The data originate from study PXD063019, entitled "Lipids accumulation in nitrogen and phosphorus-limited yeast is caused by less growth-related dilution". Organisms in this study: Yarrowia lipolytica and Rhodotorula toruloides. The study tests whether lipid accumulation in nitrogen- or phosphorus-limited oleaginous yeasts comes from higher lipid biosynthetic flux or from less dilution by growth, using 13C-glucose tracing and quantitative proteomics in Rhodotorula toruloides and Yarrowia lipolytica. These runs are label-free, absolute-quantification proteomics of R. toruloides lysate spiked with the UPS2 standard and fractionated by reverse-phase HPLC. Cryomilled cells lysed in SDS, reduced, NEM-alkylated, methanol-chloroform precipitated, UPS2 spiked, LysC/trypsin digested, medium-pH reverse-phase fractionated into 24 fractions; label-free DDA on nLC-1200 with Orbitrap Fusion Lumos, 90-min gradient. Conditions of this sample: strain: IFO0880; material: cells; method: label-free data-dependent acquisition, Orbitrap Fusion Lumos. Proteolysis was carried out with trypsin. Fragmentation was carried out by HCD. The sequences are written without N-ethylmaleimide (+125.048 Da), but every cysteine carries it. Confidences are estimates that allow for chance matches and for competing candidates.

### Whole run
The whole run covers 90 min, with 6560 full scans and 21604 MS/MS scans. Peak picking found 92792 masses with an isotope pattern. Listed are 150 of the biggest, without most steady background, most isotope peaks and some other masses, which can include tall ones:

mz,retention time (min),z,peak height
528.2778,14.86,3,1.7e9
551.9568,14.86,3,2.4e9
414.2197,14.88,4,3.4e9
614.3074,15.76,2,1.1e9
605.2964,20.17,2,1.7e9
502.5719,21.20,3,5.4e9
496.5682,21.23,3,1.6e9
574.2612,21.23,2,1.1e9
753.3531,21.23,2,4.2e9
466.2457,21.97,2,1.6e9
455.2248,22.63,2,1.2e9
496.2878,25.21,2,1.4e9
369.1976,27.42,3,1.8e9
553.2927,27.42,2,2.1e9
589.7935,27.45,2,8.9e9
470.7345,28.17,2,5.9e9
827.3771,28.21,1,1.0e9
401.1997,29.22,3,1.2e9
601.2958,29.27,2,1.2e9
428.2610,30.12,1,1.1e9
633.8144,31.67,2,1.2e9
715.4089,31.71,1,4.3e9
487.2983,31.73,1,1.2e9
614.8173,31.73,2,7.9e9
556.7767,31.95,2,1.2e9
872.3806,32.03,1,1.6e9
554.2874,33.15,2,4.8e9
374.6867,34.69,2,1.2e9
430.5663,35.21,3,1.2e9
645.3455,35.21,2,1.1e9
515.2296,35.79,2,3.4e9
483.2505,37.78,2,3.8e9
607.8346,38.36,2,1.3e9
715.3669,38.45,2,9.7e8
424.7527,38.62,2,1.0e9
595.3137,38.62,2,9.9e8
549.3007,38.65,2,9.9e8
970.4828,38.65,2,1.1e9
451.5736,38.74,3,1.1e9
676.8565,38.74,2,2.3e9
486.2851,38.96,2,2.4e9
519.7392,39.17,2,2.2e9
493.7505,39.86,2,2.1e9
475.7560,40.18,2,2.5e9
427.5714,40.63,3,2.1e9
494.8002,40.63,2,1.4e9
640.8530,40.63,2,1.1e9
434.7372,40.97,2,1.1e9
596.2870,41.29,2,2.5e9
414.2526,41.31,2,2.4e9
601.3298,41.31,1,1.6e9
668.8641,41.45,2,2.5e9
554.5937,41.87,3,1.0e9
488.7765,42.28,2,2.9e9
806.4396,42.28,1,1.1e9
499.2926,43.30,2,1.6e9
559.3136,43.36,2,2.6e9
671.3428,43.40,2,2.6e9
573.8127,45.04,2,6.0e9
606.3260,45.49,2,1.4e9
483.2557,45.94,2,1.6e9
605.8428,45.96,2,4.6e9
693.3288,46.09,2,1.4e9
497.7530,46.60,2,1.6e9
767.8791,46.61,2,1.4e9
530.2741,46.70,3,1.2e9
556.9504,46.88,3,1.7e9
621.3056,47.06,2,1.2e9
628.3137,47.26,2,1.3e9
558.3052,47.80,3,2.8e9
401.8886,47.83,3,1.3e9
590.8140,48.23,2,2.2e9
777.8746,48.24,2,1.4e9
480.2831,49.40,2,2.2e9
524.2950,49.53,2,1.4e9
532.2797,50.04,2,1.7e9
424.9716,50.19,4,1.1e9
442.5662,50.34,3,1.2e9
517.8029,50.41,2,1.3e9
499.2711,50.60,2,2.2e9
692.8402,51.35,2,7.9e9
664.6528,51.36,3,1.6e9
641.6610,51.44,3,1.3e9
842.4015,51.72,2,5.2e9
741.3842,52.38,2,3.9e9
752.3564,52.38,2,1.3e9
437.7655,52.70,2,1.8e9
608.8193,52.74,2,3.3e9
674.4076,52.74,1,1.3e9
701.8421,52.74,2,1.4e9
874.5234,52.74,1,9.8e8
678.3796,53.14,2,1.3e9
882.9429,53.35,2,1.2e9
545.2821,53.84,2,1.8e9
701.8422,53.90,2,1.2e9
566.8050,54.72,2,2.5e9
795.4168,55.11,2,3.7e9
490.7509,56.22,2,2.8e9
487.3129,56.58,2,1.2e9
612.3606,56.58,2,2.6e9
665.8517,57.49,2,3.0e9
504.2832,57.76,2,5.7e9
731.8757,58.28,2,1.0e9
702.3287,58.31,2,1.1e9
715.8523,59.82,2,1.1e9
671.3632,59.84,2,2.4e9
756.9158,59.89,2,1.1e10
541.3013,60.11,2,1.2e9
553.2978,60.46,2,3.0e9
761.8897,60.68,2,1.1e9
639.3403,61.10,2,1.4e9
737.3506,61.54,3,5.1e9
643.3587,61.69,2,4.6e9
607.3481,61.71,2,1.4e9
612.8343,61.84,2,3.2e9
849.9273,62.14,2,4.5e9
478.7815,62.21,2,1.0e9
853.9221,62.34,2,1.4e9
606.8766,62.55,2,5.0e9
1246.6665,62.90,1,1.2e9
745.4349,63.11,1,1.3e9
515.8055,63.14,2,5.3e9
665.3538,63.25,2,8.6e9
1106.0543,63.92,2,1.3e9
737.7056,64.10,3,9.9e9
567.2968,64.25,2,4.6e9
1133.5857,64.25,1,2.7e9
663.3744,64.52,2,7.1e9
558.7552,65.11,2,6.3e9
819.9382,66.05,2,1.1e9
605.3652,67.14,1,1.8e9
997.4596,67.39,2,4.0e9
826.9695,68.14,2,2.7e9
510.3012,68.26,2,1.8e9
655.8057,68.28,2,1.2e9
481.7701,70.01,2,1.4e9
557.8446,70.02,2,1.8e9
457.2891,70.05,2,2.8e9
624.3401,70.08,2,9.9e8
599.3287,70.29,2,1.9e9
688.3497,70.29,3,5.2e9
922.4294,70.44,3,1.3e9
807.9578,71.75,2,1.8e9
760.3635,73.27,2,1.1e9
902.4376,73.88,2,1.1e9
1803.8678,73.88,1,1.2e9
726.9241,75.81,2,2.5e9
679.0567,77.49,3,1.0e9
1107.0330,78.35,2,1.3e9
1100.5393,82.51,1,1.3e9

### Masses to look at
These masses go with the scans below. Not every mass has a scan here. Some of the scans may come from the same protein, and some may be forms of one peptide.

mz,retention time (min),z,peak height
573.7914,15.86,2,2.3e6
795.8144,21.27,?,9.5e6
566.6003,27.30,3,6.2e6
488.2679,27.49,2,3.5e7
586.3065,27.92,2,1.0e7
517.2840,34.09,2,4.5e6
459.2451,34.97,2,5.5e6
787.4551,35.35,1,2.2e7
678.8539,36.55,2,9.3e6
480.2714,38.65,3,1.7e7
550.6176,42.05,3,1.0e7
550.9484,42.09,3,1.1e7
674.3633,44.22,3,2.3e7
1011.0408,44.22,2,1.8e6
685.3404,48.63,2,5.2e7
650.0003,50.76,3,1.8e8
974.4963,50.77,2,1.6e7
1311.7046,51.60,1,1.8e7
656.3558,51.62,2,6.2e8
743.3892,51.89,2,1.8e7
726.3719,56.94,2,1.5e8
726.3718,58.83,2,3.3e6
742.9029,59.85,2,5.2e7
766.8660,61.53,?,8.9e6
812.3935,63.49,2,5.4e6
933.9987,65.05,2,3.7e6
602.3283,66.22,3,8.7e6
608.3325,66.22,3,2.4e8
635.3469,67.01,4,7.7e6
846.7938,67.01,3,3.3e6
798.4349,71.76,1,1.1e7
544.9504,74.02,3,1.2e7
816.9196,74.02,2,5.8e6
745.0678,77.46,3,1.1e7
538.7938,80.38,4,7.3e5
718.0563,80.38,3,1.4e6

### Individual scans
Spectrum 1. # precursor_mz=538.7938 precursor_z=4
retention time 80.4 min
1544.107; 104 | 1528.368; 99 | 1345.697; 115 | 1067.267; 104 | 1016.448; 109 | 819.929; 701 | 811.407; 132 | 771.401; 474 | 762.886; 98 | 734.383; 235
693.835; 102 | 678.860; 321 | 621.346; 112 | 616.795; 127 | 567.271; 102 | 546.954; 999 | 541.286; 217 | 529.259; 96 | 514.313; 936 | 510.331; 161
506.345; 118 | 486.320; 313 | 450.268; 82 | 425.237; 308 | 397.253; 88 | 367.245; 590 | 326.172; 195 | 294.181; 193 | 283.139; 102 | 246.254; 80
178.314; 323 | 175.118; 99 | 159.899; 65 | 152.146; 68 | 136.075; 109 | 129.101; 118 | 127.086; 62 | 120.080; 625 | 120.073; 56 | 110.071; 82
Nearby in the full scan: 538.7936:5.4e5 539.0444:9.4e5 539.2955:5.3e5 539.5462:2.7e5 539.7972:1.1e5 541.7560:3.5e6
Fragment annotation:
294.18  y_2
621.35  y_10^2+
678.86  y_11^2+
771.40  y_13^2+
819.93  y_14^2+
546.95  y_14^3+
367.25  b_3
514.31  b_4
129.10  y_1-18
734.38  y_12-17^2+
762.89  y_13-17^2+
811.41  y_14-17^2+
175.12  b_3-18^2+
486.32  a_4
283.14  PGQ internal
110.07  imm. H
120.08  imm. F
Putative peptide: RPIFPGQDEIHQLDVIFK
Match probability: 90%
Close rivals: none in contention

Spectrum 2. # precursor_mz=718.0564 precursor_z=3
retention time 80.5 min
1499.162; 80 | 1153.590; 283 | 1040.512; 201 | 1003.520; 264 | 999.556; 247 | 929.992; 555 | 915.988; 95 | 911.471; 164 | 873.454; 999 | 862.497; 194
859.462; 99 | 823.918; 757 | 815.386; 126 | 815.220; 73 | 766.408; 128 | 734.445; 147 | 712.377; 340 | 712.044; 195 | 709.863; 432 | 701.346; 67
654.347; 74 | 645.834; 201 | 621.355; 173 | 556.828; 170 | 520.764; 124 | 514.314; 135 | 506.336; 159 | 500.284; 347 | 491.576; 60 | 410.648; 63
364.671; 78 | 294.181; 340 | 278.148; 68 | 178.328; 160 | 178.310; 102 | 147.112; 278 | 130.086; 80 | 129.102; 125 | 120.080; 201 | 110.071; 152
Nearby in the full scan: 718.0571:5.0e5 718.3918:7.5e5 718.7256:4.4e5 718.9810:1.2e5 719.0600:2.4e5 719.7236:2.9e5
Fragment annotation:
147.11  y_1
294.18  y_2
506.34  y_4
621.36  y_5
734.45  y_6
862.50  y_7
999.56  y_8
500.28  y_8^2+
556.83  y_9^2+
514.31  b_4
911.47  b_8
1040.51  b_9
520.76  b_9^2+
1153.59  b_10
645.83  b_11^2+
709.86  b_12^2+
766.41  b_13^2+
823.92  b_14^2+
873.45  b_15^2+
929.99  b_16^2+
1003.52  b_17^2+
129.10  y_1-18
130.09  y_1-17
701.35  b_12-17^2+
712.04  p-18^3+
712.38  p-17^3+
110.07  imm. H
120.08  imm. F
Putative peptide: RPIFPGQDEIHQLDVIFK
Match probability: 99%
Close rivals: none in contention

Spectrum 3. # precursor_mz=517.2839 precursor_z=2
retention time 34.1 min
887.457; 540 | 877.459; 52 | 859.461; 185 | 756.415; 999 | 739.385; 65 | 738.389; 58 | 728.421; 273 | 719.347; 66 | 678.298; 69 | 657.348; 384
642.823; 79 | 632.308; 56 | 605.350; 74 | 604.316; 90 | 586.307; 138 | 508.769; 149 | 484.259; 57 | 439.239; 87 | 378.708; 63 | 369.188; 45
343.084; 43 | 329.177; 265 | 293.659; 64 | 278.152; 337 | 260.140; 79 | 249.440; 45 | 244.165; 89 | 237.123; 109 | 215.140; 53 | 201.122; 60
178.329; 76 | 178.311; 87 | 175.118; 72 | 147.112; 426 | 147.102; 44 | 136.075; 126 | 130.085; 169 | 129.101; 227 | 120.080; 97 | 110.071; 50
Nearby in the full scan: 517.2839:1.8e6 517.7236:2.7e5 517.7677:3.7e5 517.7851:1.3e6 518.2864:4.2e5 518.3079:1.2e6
Fragment annotation:
147.11  y_1
278.15  y_2
877.46  y_8
439.24  b_4
586.31  b_5
293.66  b_5^2+
657.35  b_6
329.18  b_6^2+
756.42  b_7
378.71  b_7^2+
887.46  b_8
129.10  y_1-18
130.09  y_1-17
260.14  y_2-18
739.39  b_7-17
728.42  a_7
859.46  a_8
508.77  p-17^2+
120.08  imm. F
Putative peptide: RGPQFAVMK
Match probability: 99%
Close rivals: none in contention

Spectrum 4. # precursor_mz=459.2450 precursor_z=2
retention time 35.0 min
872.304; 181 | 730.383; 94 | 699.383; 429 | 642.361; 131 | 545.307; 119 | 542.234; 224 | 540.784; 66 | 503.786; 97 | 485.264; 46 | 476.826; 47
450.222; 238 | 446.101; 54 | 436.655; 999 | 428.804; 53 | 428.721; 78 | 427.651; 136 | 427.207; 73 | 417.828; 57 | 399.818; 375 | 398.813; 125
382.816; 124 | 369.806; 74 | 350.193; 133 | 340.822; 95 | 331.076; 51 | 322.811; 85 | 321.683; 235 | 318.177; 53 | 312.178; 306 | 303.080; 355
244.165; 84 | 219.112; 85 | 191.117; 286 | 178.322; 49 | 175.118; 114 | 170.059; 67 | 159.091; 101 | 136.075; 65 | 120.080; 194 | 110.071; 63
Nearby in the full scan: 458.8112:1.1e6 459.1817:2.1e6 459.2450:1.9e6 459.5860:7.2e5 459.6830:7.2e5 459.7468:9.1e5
Fragment annotation:
318.18  y_4
545.31  y_7
642.36  y_8
321.68  y_8^2+
699.38  y_9
350.19  y_9^2+
219.11  b_2
191.12  a_2
120.08  imm. F
Putative peptide: AFGPGGIGGGK
Match probability: 75%
Close rivals: none in contention

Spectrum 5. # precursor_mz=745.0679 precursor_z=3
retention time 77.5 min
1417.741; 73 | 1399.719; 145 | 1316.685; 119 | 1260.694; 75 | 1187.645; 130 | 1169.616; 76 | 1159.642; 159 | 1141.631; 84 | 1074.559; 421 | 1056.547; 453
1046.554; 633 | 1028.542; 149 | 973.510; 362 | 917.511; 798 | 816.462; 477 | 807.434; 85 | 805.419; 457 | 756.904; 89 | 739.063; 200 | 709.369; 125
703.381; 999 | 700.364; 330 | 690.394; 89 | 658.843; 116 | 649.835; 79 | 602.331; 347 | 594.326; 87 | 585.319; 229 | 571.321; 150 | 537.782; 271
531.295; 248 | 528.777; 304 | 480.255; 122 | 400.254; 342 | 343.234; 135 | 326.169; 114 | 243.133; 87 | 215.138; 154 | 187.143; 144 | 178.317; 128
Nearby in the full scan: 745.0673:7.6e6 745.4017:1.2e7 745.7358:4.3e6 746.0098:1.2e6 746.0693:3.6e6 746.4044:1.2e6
Fragment annotation:
343.23  y_3
400.25  y_4
531.30  y_5
602.33  y_6
703.38  y_7
816.46  y_8
917.51  y_9
1046.55  y_10
1159.64  y_11
1260.69  y_12
480.26  b_5
690.39  b_7
805.42  b_8
973.51  b_10
1074.56  b_11
537.78  b_11^2+
1187.65  b_12
594.33  b_12^2+
1316.69  b_13
658.84  b_13^2+
1417.74  b_14
709.37  b_14^2+
1028.54  y_10-18
1141.63  y_11-18
571.32  y_11-18^2+
1056.55  b_11-18
528.78  b_11-18^2+
585.32  b_12-18^2+
649.84  b_13-18^2+
1399.72  b_14-18
700.36  b_14-18^2+
756.90  b_15-18^2+
807.43  b_16-18^2+
739.06  p-18^3+
187.14  TL-28 internal
215.14  TL internal
243.13  LE internal
326.17  PLD internal
Putative peptide: LAASHPLDPATLETITAMGPVK
Match probability: 99%
Close rivals: none in contention

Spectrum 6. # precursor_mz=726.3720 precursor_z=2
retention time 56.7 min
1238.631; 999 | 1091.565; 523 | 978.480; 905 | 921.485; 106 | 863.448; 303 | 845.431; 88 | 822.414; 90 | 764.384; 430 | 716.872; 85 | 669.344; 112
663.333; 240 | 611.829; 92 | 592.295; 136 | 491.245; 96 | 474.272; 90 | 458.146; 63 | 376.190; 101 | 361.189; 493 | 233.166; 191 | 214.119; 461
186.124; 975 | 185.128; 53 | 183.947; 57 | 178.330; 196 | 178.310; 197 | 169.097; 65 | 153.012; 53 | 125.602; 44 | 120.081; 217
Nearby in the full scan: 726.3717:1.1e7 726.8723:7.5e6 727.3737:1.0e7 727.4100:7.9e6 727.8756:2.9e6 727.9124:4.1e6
Fragment annotation:
491.25  y_4
592.30  y_5
663.33  y_6
764.38  y_7
863.45  y_8
978.48  y_9
1091.57  y_10
1238.63  y_11
669.34  y_12^2+
214.12  b_2
361.19  b_3
474.27  b_4
845.43  y_8-18
186.12  a_2
376.19  FID internal
120.08  imm. F
Putative peptide: NVFIDVTATDQTK
Match probability: 99%
Close rivals: none in contention

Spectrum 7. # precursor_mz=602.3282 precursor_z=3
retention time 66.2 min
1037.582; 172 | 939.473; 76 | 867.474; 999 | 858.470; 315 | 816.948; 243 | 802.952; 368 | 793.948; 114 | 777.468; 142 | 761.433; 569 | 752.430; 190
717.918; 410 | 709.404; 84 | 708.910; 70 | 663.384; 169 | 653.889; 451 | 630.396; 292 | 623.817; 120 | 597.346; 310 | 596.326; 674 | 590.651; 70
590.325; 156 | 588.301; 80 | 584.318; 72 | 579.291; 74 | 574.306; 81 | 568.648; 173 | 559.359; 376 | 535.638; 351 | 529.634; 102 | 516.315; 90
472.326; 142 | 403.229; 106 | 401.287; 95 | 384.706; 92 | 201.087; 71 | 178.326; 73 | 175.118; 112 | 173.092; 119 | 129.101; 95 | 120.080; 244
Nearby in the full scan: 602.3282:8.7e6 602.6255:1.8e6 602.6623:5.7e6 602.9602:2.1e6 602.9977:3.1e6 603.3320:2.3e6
Fragment annotation:
175.12  y_1
401.29  y_3
472.33  y_4
559.36  y_5
630.40  y_6
777.47  y_7
1037.58  y_9
597.35  y_10^2+
653.89  y_11^2+
717.92  y_12^2+
761.43  y_13^2+
802.95  y_14^2+
535.64  y_14^3+
867.47  y_15^2+
201.09  b_2
384.71  b_7^2+
588.30  b_10^2+
623.82  b_11^2+
708.91  y_12-18^2+
709.40  y_12-17^2+
752.43  y_13-18^2+
793.95  y_14-18^2+
858.47  y_15-18^2+
579.29  b_10-18^2+
173.09  a_2
596.33  p-18^3+
120.08  imm. F
Putative peptide: AET(-h2o)SQIRPYFASAILR
Match probability: 65%
Close rivals: AETS(-h2o)QIRPYFASAILR (25%)
The fragments leave the site open.

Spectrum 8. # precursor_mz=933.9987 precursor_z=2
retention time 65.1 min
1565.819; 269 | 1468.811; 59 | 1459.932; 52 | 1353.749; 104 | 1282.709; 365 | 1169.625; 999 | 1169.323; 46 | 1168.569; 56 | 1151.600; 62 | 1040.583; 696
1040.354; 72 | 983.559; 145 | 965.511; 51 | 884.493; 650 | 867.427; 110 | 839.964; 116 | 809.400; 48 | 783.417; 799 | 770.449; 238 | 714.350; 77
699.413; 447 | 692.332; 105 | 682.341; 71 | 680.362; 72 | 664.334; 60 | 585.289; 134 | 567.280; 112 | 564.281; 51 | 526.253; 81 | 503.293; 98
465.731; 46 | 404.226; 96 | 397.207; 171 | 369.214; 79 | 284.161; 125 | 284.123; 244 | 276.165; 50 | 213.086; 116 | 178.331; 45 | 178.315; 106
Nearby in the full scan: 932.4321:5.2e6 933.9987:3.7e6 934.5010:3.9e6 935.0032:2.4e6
Fragment annotation:
276.17  y_2
404.23  y_3
503.29  y_4
699.41  y_6
770.45  y_7
884.49  y_8
983.56  y_9
1040.58  y_10
1169.63  y_11
1282.71  y_12
1353.75  y_13
1565.82  y_15
783.42  y_15^2+
839.96  y_16^2+
585.29  b_6
1168.57  b_12
1151.60  y_11-18
284.16  b_3-18
567.28  b_6-18
680.36  b_7-18
809.40  b_8-18
213.09  PD internal
284.12  PDA internal
397.21  LPDA internal
526.25  PDAIE internal
Putative peptide: STLPDAIEGVNAPVVQTR
Match probability: 99%
Close rivals: none in contention

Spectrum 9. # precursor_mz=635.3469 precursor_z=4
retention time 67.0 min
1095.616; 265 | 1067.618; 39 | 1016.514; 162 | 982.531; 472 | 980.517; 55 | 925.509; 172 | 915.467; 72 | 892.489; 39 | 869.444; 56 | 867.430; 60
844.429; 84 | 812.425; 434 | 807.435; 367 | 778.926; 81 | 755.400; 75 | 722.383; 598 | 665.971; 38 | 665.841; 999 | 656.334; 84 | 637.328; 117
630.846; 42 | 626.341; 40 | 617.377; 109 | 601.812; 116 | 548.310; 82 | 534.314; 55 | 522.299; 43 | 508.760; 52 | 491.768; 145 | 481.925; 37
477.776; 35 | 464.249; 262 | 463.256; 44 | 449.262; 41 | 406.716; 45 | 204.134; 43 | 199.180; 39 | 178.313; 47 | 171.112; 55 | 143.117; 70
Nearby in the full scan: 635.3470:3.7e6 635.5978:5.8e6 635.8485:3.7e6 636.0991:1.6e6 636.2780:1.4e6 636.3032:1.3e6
Fragment annotation:
204.13  y_2
464.25  y_4
844.43  y_8
915.47  y_9
1016.51  y_10
508.76  y_10^2+
601.81  y_12^2+
637.33  y_13^2+
665.84  y_14^2+
722.38  y_15^2+
481.93  y_15^3+
778.93  y_16^2+
807.44  y_17^2+
892.49  y_19^2+
656.33  b_6
755.40  b_7
812.43  b_8
406.72  b_8^2+
925.51  b_9
463.26  b_9^2+
982.53  b_10
491.77  b_10^2+
1095.62  b_11
548.31  b_11^2+
1067.62  a_11
630.85  p-18^4+
143.12  GI-28 internal
171.11  GI internal
Putative peptide: ALRGEEVGIGILGASVTAGHSVPYGK
Match probability: 99%
Close rivals: none in contention

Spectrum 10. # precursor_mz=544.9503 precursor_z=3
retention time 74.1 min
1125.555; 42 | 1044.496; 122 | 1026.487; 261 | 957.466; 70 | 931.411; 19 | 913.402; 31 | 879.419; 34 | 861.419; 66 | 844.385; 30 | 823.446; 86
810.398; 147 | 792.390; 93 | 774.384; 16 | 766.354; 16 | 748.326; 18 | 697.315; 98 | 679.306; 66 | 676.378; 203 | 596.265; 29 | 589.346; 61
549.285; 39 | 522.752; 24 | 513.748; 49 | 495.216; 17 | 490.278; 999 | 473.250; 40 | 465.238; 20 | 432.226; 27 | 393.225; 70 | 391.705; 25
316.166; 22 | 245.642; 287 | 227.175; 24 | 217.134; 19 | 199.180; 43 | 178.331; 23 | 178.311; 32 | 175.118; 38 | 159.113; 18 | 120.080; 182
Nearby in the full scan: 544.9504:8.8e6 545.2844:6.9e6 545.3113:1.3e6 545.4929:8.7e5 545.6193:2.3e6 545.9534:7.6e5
Fragment annotation:
175.12  y_1
393.23  y_3
490.28  y_4
245.64  y_4^2+
589.35  y_5
676.38  y_6
823.45  y_7
495.22  b_4
596.27  b_5
697.32  b_6
810.40  b_7
957.47  b_8
1044.50  b_9
522.75  b_9^2+
473.25  y_4-17
679.31  b_6-18
792.39  b_7-18
1026.49  b_9-18
513.75  b_9-18^2+
1125.56  b_10-18
316.17  PFA internal
120.08  imm. F
Putative peptide: LDEHTTIFSVPFAR
Match probability: 99%
Close rivals: none in contention

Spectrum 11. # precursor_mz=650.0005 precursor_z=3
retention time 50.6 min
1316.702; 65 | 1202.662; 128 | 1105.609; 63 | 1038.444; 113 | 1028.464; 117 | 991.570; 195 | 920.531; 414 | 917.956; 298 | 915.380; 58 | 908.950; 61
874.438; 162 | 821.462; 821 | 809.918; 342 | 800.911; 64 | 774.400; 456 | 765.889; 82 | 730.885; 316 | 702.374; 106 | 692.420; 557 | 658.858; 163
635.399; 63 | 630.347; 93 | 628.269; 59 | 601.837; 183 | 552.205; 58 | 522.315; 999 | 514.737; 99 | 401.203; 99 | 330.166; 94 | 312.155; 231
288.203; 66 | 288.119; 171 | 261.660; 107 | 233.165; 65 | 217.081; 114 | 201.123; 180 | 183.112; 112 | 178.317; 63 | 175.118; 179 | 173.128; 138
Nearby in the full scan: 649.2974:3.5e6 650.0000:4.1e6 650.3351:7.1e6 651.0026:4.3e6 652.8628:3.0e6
Fragment annotation:
175.12  y_1
288.20  y_2
522.32  y_4
261.66  y_4^2+
635.40  y_5
692.42  y_6
821.46  y_7
920.53  y_8
991.57  y_9
1105.61  y_10
1202.66  y_11
601.84  y_11^2+
630.35  y_12^2+
1316.70  y_13
658.86  y_13^2+
702.37  y_14^2+
730.89  y_15^2+
774.40  y_16^2+
809.92  y_17^2+
874.44  y_18^2+
917.96  y_19^2+
201.12  b_2
330.17  b_3
401.20  b_4
1028.46  b_12
765.89  y_16-17^2+
800.91  y_17-18^2+
908.95  y_19-18^2+
183.11  b_2-18
312.16  b_3-18
173.13  a_2
217.08  SE internal
288.12  SEA internal
Putative peptide: ISEASGSGGPNAVEGLPHLR
Match probability: 99%
Close rivals: none in contention

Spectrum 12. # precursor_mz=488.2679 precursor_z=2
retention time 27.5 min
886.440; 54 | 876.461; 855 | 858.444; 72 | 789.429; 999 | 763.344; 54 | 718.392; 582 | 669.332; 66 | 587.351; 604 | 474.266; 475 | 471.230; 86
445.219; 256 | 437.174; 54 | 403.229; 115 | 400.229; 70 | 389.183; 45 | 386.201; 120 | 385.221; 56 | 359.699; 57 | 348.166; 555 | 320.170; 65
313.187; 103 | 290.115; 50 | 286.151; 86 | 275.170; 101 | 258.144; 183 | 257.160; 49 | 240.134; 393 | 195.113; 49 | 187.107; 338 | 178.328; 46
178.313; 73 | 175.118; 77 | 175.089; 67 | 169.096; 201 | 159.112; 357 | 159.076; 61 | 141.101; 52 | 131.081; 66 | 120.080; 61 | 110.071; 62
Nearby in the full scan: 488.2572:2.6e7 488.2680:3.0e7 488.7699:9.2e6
Fragment annotation:
275.17  y_2
403.23  y_3
474.27  y_4
587.35  y_5
718.39  y_6
359.70  y_6^2+
789.43  y_7
876.46  y_8
187.11  b_2
258.14  b_3
389.18  b_4
257.16  y_2-18
385.22  y_3-18
386.20  y_3-17
858.44  y_8-18
169.10  b_2-18
240.13  b_3-18
159.11  a_2
131.08  SA-28 internal
159.08  SA internal
290.12  SAM internal
313.19  LAQ internal
Putative peptide: VSAMLAQQK
Match probability: 99%
Close rivals: none in contention

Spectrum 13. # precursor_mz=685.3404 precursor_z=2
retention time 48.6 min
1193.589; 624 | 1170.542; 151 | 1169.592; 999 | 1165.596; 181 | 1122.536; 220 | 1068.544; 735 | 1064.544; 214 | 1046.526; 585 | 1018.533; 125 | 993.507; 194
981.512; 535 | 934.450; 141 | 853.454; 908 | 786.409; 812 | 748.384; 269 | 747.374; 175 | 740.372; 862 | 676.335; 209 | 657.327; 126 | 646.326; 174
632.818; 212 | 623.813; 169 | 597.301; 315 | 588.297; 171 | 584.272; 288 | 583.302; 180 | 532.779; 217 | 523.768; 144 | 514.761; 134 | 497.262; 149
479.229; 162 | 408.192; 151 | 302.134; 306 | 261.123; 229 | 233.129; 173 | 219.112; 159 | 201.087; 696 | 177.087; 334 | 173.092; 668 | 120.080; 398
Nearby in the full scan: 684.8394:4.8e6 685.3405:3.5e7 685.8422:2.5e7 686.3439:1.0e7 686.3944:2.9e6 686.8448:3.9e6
Fragment annotation:
177.09  y_2
584.27  y_5
740.37  y_6
853.45  y_7
981.51  y_8
1068.54  y_9
1169.59  y_10
201.09  b_2
302.13  b_3
786.41  b_7
1046.53  b_9
523.77  b_9^2+
1193.59  b_10
597.30  b_10^2+
632.82  b_11^2+
514.76  b_9-18^2+
588.30  b_10-18^2+
623.81  b_11-18^2+
173.09  a_2
1018.53  a_9
1165.60  a_10
676.34  p-18^2+
219.11  FA internal
233.13  PY-28 internal
261.12  PY internal
408.19  PYF internal
479.23  PYFA internal
120.08  imm. F
Putative peptide: AETSQIRPYFAS
Match probability: 99%
Close rivals: none in contention

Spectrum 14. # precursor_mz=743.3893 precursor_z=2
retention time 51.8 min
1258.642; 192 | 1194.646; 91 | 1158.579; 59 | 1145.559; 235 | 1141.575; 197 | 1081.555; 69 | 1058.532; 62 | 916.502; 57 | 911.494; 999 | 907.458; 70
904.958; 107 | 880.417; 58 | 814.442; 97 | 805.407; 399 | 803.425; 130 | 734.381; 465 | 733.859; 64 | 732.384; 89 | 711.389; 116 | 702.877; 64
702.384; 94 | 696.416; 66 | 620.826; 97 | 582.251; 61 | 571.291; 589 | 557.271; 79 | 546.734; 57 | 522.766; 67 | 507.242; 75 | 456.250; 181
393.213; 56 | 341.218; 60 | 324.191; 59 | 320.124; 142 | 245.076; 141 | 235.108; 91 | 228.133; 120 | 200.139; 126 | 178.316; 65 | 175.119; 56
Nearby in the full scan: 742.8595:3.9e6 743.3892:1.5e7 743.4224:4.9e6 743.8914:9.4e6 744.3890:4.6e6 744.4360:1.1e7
Fragment annotation:
175.12  y_1
814.44  y_7
911.49  y_8
456.25  y_8^2+
1058.53  y_9
1145.56  y_10
1258.64  y_11
228.13  b_2
341.22  b_3
1081.56  y_10-64
1194.65  y_11-64
620.83  y_11-18^2+
324.19  b_3-17
557.27  b_5-18
200.14  a_2
711.39  p-64^2+
734.38  p-18^2+
Putative peptide: QVLSM(ox)PPIINSDR
Match probability: 99%
Close rivals: none in contention

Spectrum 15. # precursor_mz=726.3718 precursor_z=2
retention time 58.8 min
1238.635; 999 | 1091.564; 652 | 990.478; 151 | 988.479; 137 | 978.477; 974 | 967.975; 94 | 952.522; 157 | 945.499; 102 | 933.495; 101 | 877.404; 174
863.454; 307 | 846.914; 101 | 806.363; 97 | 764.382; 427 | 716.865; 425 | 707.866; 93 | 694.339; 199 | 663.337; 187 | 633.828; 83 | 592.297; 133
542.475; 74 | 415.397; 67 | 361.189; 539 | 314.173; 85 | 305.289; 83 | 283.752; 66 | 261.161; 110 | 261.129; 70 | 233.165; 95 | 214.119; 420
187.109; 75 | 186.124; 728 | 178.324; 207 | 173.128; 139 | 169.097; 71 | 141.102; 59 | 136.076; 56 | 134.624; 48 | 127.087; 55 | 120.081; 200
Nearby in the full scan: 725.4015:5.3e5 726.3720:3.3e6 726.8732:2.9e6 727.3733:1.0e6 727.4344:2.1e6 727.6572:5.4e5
The same precursor as scan 6, but 2 min later. Recurring here: that scan's b_3, y_5, y_6, y_7, y_8, y_9, y_10 and y_11.
Fragment annotation:
592.30  y_5
663.34  y_6
764.38  y_7
863.45  y_8
978.48  y_9
1091.56  y_10
1238.64  y_11
214.12  b_2
361.19  b_3
186.12  a_2
233.17  FI-28 internal
261.16  FI internal
120.08  imm. F
Putative peptide: NVFIDVTATDQTK
Match probability: 99%
Close rivals: none in contention

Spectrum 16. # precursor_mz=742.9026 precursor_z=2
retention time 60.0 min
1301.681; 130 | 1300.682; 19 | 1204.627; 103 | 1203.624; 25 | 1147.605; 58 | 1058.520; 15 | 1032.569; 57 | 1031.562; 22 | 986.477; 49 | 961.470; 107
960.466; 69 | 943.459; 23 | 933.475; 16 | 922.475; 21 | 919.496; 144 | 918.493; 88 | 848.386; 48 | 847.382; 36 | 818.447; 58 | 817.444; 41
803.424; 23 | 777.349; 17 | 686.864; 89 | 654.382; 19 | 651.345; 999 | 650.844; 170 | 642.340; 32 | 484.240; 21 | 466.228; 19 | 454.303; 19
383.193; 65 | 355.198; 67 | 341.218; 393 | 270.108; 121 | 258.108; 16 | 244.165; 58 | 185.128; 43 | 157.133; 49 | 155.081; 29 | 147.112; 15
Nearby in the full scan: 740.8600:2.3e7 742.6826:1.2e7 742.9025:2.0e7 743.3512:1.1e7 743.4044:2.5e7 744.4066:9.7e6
Fragment annotation:
147.11  y_1
244.17  y_2
341.22  y_3
454.30  y_4
654.38  y_6
817.44  y_7
918.49  y_8
1203.62  y_11
1300.68  y_12
650.84  y_12^2+
185.13  b_2
960.47  b_9
157.13  a_2
270.11  PGD internal
383.19  PGDI internal
484.24  PGDIT internal
Putative peptide: IAPGDITYEALPPK
Match probability: 99%
Close rivals: none in contention

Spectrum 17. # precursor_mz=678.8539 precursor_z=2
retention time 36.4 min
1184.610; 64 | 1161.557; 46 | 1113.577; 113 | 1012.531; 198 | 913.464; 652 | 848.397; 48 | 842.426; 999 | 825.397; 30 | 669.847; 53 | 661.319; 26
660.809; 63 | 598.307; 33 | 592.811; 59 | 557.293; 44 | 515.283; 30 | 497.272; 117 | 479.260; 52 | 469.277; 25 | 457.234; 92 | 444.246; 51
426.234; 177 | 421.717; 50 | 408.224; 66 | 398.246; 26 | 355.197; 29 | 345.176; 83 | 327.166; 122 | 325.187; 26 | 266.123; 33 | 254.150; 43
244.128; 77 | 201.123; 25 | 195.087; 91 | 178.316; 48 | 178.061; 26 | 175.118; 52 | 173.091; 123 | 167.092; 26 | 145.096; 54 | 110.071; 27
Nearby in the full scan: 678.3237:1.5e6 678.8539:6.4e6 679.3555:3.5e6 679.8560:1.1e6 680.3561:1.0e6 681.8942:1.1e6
Fragment annotation: nothing assigned
Putative peptide: unknown

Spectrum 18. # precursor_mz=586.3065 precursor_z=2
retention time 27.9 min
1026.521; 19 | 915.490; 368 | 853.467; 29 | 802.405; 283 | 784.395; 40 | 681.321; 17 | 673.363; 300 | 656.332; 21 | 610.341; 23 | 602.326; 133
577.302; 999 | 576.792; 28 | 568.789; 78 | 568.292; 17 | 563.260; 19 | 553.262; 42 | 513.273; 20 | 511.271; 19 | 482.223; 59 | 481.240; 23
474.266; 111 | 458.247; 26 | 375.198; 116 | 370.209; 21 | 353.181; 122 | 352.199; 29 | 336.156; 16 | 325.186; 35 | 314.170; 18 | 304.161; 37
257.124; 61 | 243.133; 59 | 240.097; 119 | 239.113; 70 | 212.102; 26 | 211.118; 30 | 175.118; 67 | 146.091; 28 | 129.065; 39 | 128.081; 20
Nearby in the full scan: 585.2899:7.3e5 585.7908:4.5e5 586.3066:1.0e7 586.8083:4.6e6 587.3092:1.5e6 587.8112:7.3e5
Fragment annotation:
175.12  y_1
304.16  y_2
802.41  y_6
915.49  y_7
458.25  y_7^2+
257.12  b_2
370.21  b_3
656.33  y_5-18
784.40  y_6-18
1026.52  y_8-17
513.27  y_8-18^2+
239.11  b_2-18
240.10  b_2-17
352.20  b_3-18
353.18  b_3-17
481.24  b_4-17
577.30  p-18^2+
243.13  IE internal
Putative peptide: QQIQEQIER
Match probability: 40%
Close rivals: QQIEQQIER (35%)
The peaks leave doubt about the order of one residue pair.

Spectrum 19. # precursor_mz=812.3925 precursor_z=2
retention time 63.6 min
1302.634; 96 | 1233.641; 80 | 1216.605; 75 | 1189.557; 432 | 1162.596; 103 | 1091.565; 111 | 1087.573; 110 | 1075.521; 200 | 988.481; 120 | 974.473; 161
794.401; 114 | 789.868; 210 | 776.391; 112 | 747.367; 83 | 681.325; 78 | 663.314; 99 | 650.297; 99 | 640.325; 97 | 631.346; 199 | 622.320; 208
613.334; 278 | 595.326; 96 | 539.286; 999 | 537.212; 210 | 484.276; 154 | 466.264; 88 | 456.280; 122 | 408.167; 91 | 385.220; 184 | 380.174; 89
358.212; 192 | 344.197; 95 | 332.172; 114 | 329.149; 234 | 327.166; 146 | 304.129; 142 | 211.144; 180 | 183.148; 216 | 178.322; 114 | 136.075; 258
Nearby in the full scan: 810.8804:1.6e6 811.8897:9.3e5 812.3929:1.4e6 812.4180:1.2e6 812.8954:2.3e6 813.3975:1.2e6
Fragment annotation:
988.48  y_8
1075.52  y_9
1189.56  y_10
1302.63  y_11
358.21  y_3-17
304.13  b_3-18
136.08  imm. Y
Putative peptide: ASYINSCTGLNLSR
Match probability: 90%
Close rivals: none in contention

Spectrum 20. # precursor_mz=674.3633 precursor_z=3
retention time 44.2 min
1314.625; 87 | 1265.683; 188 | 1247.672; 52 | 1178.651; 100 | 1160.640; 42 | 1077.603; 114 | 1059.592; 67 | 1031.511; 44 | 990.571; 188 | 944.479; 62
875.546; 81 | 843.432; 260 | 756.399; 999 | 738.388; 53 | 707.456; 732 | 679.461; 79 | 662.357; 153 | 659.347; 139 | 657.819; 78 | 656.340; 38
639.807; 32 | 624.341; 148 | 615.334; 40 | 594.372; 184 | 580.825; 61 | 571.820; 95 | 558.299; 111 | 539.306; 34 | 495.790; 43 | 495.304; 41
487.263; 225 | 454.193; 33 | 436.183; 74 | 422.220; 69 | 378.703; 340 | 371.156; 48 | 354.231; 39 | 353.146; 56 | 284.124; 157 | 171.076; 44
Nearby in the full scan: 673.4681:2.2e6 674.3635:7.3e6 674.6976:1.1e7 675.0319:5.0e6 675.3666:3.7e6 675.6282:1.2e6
Fragment annotation:
487.26  y_4
558.30  y_5
659.35  y_6
756.40  y_7
378.70  y_7^2+
843.43  y_8
422.22  y_8^2+
944.48  y_9
1031.51  y_10
1314.63  y_13
657.82  y_13^2+
495.30  b_4
594.37  b_5
707.46  b_6
354.23  b_6^2+
875.55  b_8
990.57  b_9
495.79  b_9^2+
1077.60  b_10
539.31  b_10^2+
1178.65  b_11
1265.68  b_12
738.39  y_7-18
1059.59  b_10-18
1160.64  b_11-18
580.83  b_11-18^2+
1247.67  b_12-18
624.34  b_12-18^2+
679.46  a_6
284.12  PAD internal
371.16  PADS internal
Putative peptide: RPLQVIPADSTSPTAPNTR
Match probability: 99%
Close rivals: none in contention

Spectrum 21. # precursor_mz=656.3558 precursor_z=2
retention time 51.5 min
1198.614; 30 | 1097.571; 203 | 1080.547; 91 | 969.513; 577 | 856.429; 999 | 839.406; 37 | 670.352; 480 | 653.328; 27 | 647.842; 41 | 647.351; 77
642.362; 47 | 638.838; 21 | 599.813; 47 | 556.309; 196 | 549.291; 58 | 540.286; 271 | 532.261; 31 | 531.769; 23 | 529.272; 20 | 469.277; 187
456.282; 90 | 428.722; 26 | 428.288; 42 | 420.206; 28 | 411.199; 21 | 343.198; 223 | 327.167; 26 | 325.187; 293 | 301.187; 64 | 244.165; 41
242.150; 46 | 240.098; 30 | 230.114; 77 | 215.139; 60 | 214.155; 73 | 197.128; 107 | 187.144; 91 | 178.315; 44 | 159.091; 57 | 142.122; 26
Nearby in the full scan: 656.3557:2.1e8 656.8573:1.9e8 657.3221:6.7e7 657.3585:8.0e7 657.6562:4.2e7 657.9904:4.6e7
Fragment annotation:
244.17  y_2
301.19  y_3
469.28  y_5
556.31  y_6
670.35  y_7
856.43  y_8
428.72  y_8^2+
969.51  y_9
1097.57  y_10
549.29  y_10^2+
1198.61  y_11
599.81  y_11^2+
215.14  b_2
343.20  b_3
456.28  b_4
642.36  b_5
653.33  y_7-17
327.17  y_7-17^2+
839.41  y_8-17
420.21  y_8-17^2+
1080.55  y_10-17
540.29  y_10-18^2+
197.13  b_2-18
325.19  b_3-18
187.14  a_2
428.29  a_4
647.35  p-18^2+
647.84  p-17^2+
214.16  QL-28 internal
230.11  TQ internal
242.15  QL internal
159.09  imm. W
Putative peptide: LTQLWNSPAGPK
Match probability: 99%
Close rivals: none in contention

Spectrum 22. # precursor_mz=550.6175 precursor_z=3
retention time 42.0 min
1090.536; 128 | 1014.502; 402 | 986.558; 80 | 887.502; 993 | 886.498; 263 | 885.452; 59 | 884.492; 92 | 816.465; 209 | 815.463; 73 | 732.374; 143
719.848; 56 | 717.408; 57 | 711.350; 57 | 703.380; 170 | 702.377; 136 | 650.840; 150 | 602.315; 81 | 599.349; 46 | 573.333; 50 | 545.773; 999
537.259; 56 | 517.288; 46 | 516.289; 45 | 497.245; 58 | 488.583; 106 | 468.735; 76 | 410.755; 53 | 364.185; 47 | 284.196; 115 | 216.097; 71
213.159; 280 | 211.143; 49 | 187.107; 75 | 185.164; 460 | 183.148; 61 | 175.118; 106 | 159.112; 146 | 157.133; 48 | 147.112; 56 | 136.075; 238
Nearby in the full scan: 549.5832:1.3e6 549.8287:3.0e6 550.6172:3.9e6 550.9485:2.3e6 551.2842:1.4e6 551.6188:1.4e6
Fragment annotation:
175.12  y_1
711.35  y_6
468.74  y_8^2+
497.25  y_9^2+
1090.54  y_10
545.77  y_10^2+
602.32  y_11^2+
650.84  y_12^2+
732.37  y_13^2+
488.58  y_13^3+
187.11  b_2
537.26  y_10-17^2+
159.11  a_2
136.08  imm. Y
Putative peptide: SVYPLPGPQNGVHER
Match probability: 99%
Close rivals: none in contention
Probable co-eluting peptide: LVALEQQVAK (2+), giving y_1 147.11, b_2 213.16, b_3 284.20, y_5 573.33, y_6 702.38, y_7 815.46, y_8 886.50

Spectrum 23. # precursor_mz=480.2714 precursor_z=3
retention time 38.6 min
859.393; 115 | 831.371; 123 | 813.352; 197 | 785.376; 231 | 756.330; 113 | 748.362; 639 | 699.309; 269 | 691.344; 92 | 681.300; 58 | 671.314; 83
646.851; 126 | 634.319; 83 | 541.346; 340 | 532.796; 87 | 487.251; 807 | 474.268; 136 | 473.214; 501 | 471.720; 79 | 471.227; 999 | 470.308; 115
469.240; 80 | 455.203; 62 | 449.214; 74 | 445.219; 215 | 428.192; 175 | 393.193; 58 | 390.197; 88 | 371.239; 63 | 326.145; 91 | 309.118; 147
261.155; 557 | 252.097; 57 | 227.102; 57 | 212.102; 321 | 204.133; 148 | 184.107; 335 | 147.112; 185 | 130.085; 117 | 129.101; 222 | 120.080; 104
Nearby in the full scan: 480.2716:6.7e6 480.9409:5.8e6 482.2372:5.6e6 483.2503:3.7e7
Fragment annotation:
147.11  y_1
785.38  y_7
393.19  y_7^2+
371.24  b_3
470.31  b_4
541.35  b_5
532.80  b_10^2+
646.85  b_12^2+
129.10  y_1-18
130.09  y_1-17
474.27  p-18^3+
Putative peptide: RTLVAIGTHDLDK
Match probability: 99%
Close rivals: none in contention

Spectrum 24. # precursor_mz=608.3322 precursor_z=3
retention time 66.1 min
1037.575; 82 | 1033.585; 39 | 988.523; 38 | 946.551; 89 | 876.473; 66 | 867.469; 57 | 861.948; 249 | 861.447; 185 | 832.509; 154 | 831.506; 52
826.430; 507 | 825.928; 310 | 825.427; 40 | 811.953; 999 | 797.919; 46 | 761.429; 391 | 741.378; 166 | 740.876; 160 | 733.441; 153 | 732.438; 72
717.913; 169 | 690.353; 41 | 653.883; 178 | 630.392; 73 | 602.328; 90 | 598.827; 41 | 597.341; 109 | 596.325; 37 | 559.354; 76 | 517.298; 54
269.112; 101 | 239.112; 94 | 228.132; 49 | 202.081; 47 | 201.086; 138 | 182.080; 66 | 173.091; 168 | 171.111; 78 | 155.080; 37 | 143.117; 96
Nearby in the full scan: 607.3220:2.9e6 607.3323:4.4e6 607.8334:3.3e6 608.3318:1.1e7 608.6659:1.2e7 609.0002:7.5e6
Against scan 13, this peptide measures about 453.31 Da heavier. Shared peaks include scan 13's b_2. Shifted by that mass: that scan's y_2 to 630.39 (y_6 here), y_5 to 1037.58 (y_9 here).
Fragment annotation:
559.35  y_5
630.39  y_6
1037.58  y_9
597.34  y_10^2+
653.88  y_11^2+
717.91  y_12^2+
761.43  y_13^2+
811.95  y_14^2+
876.47  y_15^2+
201.09  b_2
867.47  y_15-18^2+
173.09  a_2
602.33  p-18^3+
Putative peptide: AETSQIRPYFASAILR
Match probability: 99%
Close rivals: none in contention

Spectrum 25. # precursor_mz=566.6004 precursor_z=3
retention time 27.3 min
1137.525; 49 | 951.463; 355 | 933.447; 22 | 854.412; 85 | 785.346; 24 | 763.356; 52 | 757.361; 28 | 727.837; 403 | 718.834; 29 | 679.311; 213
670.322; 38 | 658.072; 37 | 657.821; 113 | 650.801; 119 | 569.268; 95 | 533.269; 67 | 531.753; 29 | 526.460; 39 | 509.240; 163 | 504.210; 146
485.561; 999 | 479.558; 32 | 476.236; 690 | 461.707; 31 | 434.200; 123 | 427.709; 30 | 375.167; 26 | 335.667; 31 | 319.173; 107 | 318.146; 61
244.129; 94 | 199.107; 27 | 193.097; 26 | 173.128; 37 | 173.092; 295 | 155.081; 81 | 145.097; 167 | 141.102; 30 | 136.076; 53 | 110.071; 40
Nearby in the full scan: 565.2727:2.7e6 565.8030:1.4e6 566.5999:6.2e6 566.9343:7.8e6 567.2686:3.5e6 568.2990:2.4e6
Fragment annotation:
319.17  y_3
434.20  y_4
533.27  y_5
670.32  y_6
335.67  y_6^2+
757.36  y_7
854.41  y_8
427.71  y_8^2+
951.46  y_9
476.24  y_9^2+
1137.53  y_11
569.27  y_11^2+
650.80  y_12^2+
679.31  y_13^2+
727.84  y_14^2+
485.56  y_14^3+
763.36  y_15^2+
509.24  y_15^3+
173.09  b_2
244.13  b_3
933.45  y_9-18
531.75  y_10-18^2+
155.08  b_2-18
145.10  a_2
318.15  PGY internal
375.17  PGYG internal
504.21  PGYGE internal
110.07  imm. H
136.08  imm. Y
Putative peptide: TAAPGYGEPPSHVN(deam)GSR
Match probability: 99%
Close rivals: none in contention

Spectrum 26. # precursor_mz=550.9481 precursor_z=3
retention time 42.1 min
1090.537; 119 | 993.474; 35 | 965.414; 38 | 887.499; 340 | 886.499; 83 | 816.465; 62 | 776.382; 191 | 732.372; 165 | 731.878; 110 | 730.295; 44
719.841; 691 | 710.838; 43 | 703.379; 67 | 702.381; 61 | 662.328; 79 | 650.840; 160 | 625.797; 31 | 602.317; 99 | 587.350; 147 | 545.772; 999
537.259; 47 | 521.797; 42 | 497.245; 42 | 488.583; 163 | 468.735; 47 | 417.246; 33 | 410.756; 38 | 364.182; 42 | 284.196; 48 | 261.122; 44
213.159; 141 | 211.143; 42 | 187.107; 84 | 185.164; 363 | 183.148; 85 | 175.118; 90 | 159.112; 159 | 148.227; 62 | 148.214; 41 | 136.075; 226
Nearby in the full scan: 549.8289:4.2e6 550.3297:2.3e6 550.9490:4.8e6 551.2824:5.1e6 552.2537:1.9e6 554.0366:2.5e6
Fragment annotation:
175.12  y_1
468.74  y_8^2+
497.25  y_9^2+
1090.54  y_10
545.77  y_10^2+
602.32  y_11^2+
650.84  y_12^2+
732.37  y_13^2+
488.58  y_13^3+
187.11  b_2
537.26  y_10-17^2+
159.11  a_2
183.15  PL-28 internal
211.14  PL internal
261.12  YP internal
136.08  imm. Y
Putative peptide: SVYPLPGPQNGVHER selected as M+1
Match probability: 90%
Close rivals: none in contention

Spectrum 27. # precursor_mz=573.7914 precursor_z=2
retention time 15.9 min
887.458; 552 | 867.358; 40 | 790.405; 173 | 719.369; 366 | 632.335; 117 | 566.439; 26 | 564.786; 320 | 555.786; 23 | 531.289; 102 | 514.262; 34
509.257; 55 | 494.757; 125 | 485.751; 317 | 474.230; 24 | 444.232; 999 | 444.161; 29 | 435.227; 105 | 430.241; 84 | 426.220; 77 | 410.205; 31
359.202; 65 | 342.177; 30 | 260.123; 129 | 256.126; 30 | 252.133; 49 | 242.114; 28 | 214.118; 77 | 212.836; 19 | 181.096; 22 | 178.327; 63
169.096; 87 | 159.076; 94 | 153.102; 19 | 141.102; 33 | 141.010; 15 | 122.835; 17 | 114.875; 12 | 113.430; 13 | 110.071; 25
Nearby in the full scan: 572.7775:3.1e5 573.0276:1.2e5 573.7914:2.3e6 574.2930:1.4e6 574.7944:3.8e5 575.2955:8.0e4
Fragment annotation:
359.20  y_3
430.24  y_4
531.29  y_5
632.34  y_6
719.37  y_7
790.41  y_8
887.46  y_9
444.23  y_9^2+
494.76  y_10^2+
159.08  b_2
260.12  b_3
342.18  y_3-17
514.26  y_5-17
435.23  y_9-18^2+
485.75  y_10-18^2+
242.11  b_3-18
410.21  b_5-18
564.79  p-18^2+
141.10  PA-28 internal
169.10  PA internal
Putative peptide: TGTPASTTAPSR
Match probability: 99%
Close rivals: none in contention

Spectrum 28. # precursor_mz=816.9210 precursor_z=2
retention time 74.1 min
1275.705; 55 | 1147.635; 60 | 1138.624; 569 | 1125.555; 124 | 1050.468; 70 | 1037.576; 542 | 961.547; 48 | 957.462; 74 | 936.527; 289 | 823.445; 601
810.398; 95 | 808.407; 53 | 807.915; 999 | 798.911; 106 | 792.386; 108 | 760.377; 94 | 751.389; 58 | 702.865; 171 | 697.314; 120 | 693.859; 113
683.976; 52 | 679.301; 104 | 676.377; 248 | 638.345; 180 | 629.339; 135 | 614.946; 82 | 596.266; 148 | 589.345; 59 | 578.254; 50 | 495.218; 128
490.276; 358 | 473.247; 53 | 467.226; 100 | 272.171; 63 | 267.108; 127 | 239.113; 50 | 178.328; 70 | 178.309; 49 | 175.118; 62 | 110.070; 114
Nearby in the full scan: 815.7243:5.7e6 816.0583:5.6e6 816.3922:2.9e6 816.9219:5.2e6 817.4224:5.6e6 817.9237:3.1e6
The same neutral mass as scan 10, at another charge and at about the same time. Shared peaks include that scan's b_6, b_7, b_8, y_1, y_4, y_5, y_6 and y_7.
Fragment annotation:
175.12  y_1
490.28  y_4
589.35  y_5
676.38  y_6
823.45  y_7
936.53  y_8
1037.58  y_9
1138.62  y_10
638.35  y_11^2+
702.87  y_12^2+
760.38  y_13^2+
495.22  b_4
596.27  b_5
697.31  b_6
810.40  b_7
957.46  b_8
473.25  y_4-17
629.34  y_11-18^2+
693.86  y_12-18^2+
578.25  b_5-18
679.30  b_6-18
792.39  b_7-18
1125.56  b_10-18
467.23  a_4
807.92  p-18^2+
808.41  p-17^2+
239.11  HT internal
267.11  EH internal
110.07  imm. H
Putative peptide: LDEHTTIFSVPFAR
Match probability: 99%
Close rivals: none in contention

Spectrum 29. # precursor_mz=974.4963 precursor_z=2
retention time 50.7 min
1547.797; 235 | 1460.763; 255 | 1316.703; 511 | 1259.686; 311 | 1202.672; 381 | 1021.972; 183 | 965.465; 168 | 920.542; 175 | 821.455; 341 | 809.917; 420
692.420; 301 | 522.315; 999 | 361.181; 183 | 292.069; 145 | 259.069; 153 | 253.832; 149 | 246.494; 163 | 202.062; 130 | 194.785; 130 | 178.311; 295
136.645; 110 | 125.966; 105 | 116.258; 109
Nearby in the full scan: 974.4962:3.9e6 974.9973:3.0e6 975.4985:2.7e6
The same neutral mass as scan 11, at another charge and at about the same time. Shared peaks include that scan's y_4, y_6, y_7, y_8, y_11, y_13 and y_17^2+.
Fragment annotation:
522.32  y_4
692.42  y_6
821.46  y_7
920.54  y_8
1202.67  y_11
1259.69  y_12
1316.70  y_13
1460.76  y_15
1547.80  y_16
809.92  y_17^2+
Putative peptide: ISEASGSGGPNAVEGLPHLR
Match probability: 99%
Close rivals: none in contention

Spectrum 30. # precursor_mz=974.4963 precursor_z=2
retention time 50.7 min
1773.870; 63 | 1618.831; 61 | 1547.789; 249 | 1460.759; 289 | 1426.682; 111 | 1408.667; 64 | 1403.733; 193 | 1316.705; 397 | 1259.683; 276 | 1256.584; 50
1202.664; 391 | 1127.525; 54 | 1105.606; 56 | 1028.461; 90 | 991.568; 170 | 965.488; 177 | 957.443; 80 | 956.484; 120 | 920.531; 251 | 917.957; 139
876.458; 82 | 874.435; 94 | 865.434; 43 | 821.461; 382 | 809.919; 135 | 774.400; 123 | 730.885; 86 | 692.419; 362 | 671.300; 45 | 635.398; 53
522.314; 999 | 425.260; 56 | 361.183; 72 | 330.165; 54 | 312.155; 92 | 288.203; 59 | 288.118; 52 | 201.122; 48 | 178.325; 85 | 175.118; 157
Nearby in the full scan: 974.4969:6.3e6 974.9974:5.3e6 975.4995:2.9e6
Same precursor as scan 29 and at about the same time. Recurring here: scan 29's y_7, y_8, y_11, y_12, y_13, y_15, y_16 and y_17^2+.
Fragment annotation:
175.12  y_1
288.20  y_2
425.26  y_3
522.31  y_4
635.40  y_5
692.42  y_6
821.46  y_7
920.53  y_8
991.57  y_9
1105.61  y_10
1202.66  y_11
1259.68  y_12
1316.71  y_13
1403.73  y_14
1460.76  y_15
730.89  y_15^2+
1547.79  y_16
774.40  y_16^2+
1618.83  y_17
809.92  y_17^2+
874.44  y_18^2+
917.96  y_19^2+
201.12  b_2
330.17  b_3
1028.46  b_12
1127.53  b_13
1256.58  b_14
1426.68  b_16
1773.87  b_19
865.43  y_18-18^2+
312.16  b_3-18
671.30  b_8-18
1408.67  b_16-18
965.49  p-18^2+
288.12  SEA internal
Putative peptide: ISEASGSGGPNAVEGLPHLR
Match probability: 99%
Close rivals: none in contention

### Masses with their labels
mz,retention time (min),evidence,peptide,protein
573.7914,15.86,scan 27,TGTPASTTAPSR,histone acetyltransferase (A0A2T0ADI4)
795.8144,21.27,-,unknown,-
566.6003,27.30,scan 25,TAAPGYGEPPSHVN(deam)GSR,BY PROTMAP: gi|472585391|gb|EMS22945.1| cyclin-dependent protein kinase [Rhodosporidium toruloides NP11] gi|647399498|emb|CDR44325.1| RHTO0S09e02630g1_1 [Rhodosporidium toruloides] (A0A0K3CJM9)
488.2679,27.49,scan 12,VSAMLAQQK,histone acetyltransferase (A0A2T0ADI4)
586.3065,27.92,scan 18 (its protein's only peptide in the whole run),QQIQEQIER (only a guess),"Ubiquitin-like protease family profile domain-containing protein (A0A1D8NJD0), if the peptide is right (rests on one peptide)"
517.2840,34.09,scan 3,RGPQFAVMK,histone acetyltransferase (A0A2T0ADI4)
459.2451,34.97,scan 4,AFGPGGIGGGK (uncertain),"BY PROTMAP: gi|472584386|gb|EMS21980.1| mRNA binding post-transcriptional regulator (Csx1) [Rhodosporidium toruloides NP11] gi|647395277|emb|CDR36570.1| RHTO0S02e03928g1_1 [Rhodosporidium toruloides] (A0A0K3CG20), if the peptide is right"
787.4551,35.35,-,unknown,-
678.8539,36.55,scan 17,unknown,-
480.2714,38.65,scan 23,RTLVAIGTHDLDK,phenylalanine--tRNA ligase (A0A0K3CC46)
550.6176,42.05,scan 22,SVYPLPGPQNGVHER,BY PROTMAP: gi|472585391|gb|EMS22945.1| cyclin-dependent protein kinase [Rhodosporidium toruloides NP11] gi|647399498|emb|CDR44325.1| RHTO0S09e02630g1_1 [Rhodosporidium toruloides] (A0A0K3CJM9)
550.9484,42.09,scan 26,SVYPLPGPQNGVHER selected as M+1,BY PROTMAP: gi|472585391|gb|EMS22945.1| cyclin-dependent protein kinase [Rhodosporidium toruloides NP11] gi|647399498|emb|CDR44325.1| RHTO0S09e02630g1_1 [Rhodosporidium toruloides] (A0A0K3CJM9)
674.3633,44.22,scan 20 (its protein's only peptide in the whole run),RPLQVIPADSTSPTAPNTR,DNA repair protein RAD14 (A0A0K3CIR0) (rests on one peptide)
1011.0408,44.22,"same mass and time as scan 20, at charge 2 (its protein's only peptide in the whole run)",RPLQVIPADSTSPTAPNTR,DNA repair protein RAD14 (A0A0K3CIR0) (rests on one peptide)
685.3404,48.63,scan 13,AETSQIRPYFAS,phenylalanine--tRNA ligase (A0A0K3CC46)
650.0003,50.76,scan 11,ISEASGSGGPNAVEGLPHLR,BY PROTMAP: gi|472584386|gb|EMS21980.1| mRNA binding post-transcriptional regulator (Csx1) [Rhodosporidium toruloides NP11] gi|647395277|emb|CDR36570.1| RHTO0S02e03928g1_1 [Rhodosporidium toruloides] (A0A0K3CG20)
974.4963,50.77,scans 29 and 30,ISEASGSGGPNAVEGLPHLR,BY PROTMAP: gi|472584386|gb|EMS21980.1| mRNA binding post-transcriptional regulator (Csx1) [Rhodosporidium toruloides NP11] gi|647395277|emb|CDR36570.1| RHTO0S02e03928g1_1 [Rhodosporidium toruloides] (A0A0K3CG20)
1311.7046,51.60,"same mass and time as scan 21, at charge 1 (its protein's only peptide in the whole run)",LTQLWNSPAGPK,Mitochondrial pyruvate carrier (A0A2T0A4X2) (rests on one peptide)
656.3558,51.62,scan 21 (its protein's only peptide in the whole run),LTQLWNSPAGPK,Mitochondrial pyruvate carrier (A0A2T0A4X2) (rests on one peptide)
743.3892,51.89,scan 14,QVLSM(ox)PPIINSDR,phenylalanine--tRNA ligase (A0A0K3CC46)
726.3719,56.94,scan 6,NVFIDVTATDQTK,phenylalanine--tRNA ligase (A0A0K3CC46)
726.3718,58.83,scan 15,NVFIDVTATDQTK,phenylalanine--tRNA ligase (A0A0K3CC46)
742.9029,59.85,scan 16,IAPGDITYEALPPK,phenylalanine--tRNA ligase (A0A0K3CC46)
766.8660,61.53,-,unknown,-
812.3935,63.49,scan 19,ASYINSCTGLNLSR,phenylalanine--tRNA ligase (A0A0K3CC46)
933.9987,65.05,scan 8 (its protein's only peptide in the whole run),STLPDAIEGVNAPVVQTR,Protein arginine methyltransferase NDUFAF7 (A0A0K3CNK0) (rests on one peptide)
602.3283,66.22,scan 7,AET(-h2o)SQIRPYFASAILR (site uncertain),phenylalanine--tRNA ligase (A0A0K3CC46)
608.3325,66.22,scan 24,AETSQIRPYFASAILR,phenylalanine--tRNA ligase (A0A0K3CC46)
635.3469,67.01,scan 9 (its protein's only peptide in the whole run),ALRGEEVGIGILGASVTAGHSVPYGK,"Capsular related protein, Esterase, SGNH hydrolase-type domain containing (A0A0K3C7W3) (rests on one peptide)"
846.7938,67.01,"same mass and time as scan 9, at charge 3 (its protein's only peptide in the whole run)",ALRGEEVGIGILGASVTAGHSVPYGK,"Capsular related protein, Esterase, SGNH hydrolase-type domain containing (A0A0K3C7W3) (rests on one peptide)"
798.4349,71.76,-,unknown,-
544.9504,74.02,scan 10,LDEHTTIFSVPFAR,FGENESH: predicted gene_4.13 protein (A0A0K3CGT2)
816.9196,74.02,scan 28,LDEHTTIFSVPFAR,FGENESH: predicted gene_4.13 protein (A0A0K3CGT2)
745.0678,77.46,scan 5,LAASHPLDPATLETITAMGPVK,FGENESH: predicted gene_4.13 protein (A0A0K3CGT2)
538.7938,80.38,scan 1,RPIFPGQDEIHQLDVIFK,BY PROTMAP: gi|472585391|gb|EMS22945.1| cyclin-dependent protein kinase [Rhodosporidium toruloides NP11] gi|647399498|emb|CDR44325.1| RHTO0S09e02630g1_1 [Rhodosporidium toruloides] (A0A0K3CJM9)
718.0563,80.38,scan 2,RPIFPGQDEIHQLDVIFK,BY PROTMAP: gi|472585391|gb|EMS22945.1| cyclin-dependent protein kinase [Rhodosporidium toruloides NP11] gi|647399498|emb|CDR44325.1| RHTO0S09e02630g1_1 [Rhodosporidium toruloides] (A0A0K3CJM9)

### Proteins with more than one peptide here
- Scans 1, 2, 22, 25 and 26: 3 peptides of BY PROTMAP: gi|472585391|gb|EMS22945.1| cyclin-dependent protein kinase [Rhodosporidium toruloides NP11] gi|647399498|emb|CDR44325.1| RHTO0S09e02630g1_1 [Rhodosporidium toruloides] (FGENESH: predicted gene_11.236, A0A0K3CJM9). These scans cover residues 447-478 and 1031-1048 of its 1157 residues.
- Scans 3, 12 and 27: 3 peptides of histone acetyltransferase (AAT19DRAFT_13098, A0A2T0ADI4). These scans cover residues 31-42, 411-419 and 477-485 of its 582 residues.
- Scans 5, 10 and 28: 2 peptides of FGENESH: predicted gene_4.13 protein (FGENESH: predicted gene_4.13, A0A0K3CGT2). These scans cover residues 22-35 and 57-78 of its 266 residues.
- Scans 6, 7, 13, 14, 15, 16, 19, 23 and 24: 7 peptides of phenylalanine--tRNA ligase (FGENESH: predicted gene_3.437, A0A0K3CC46). These scans cover residues 548-563, 590-616, 666-678, 687-699 and 753-766 of its 1136 residues.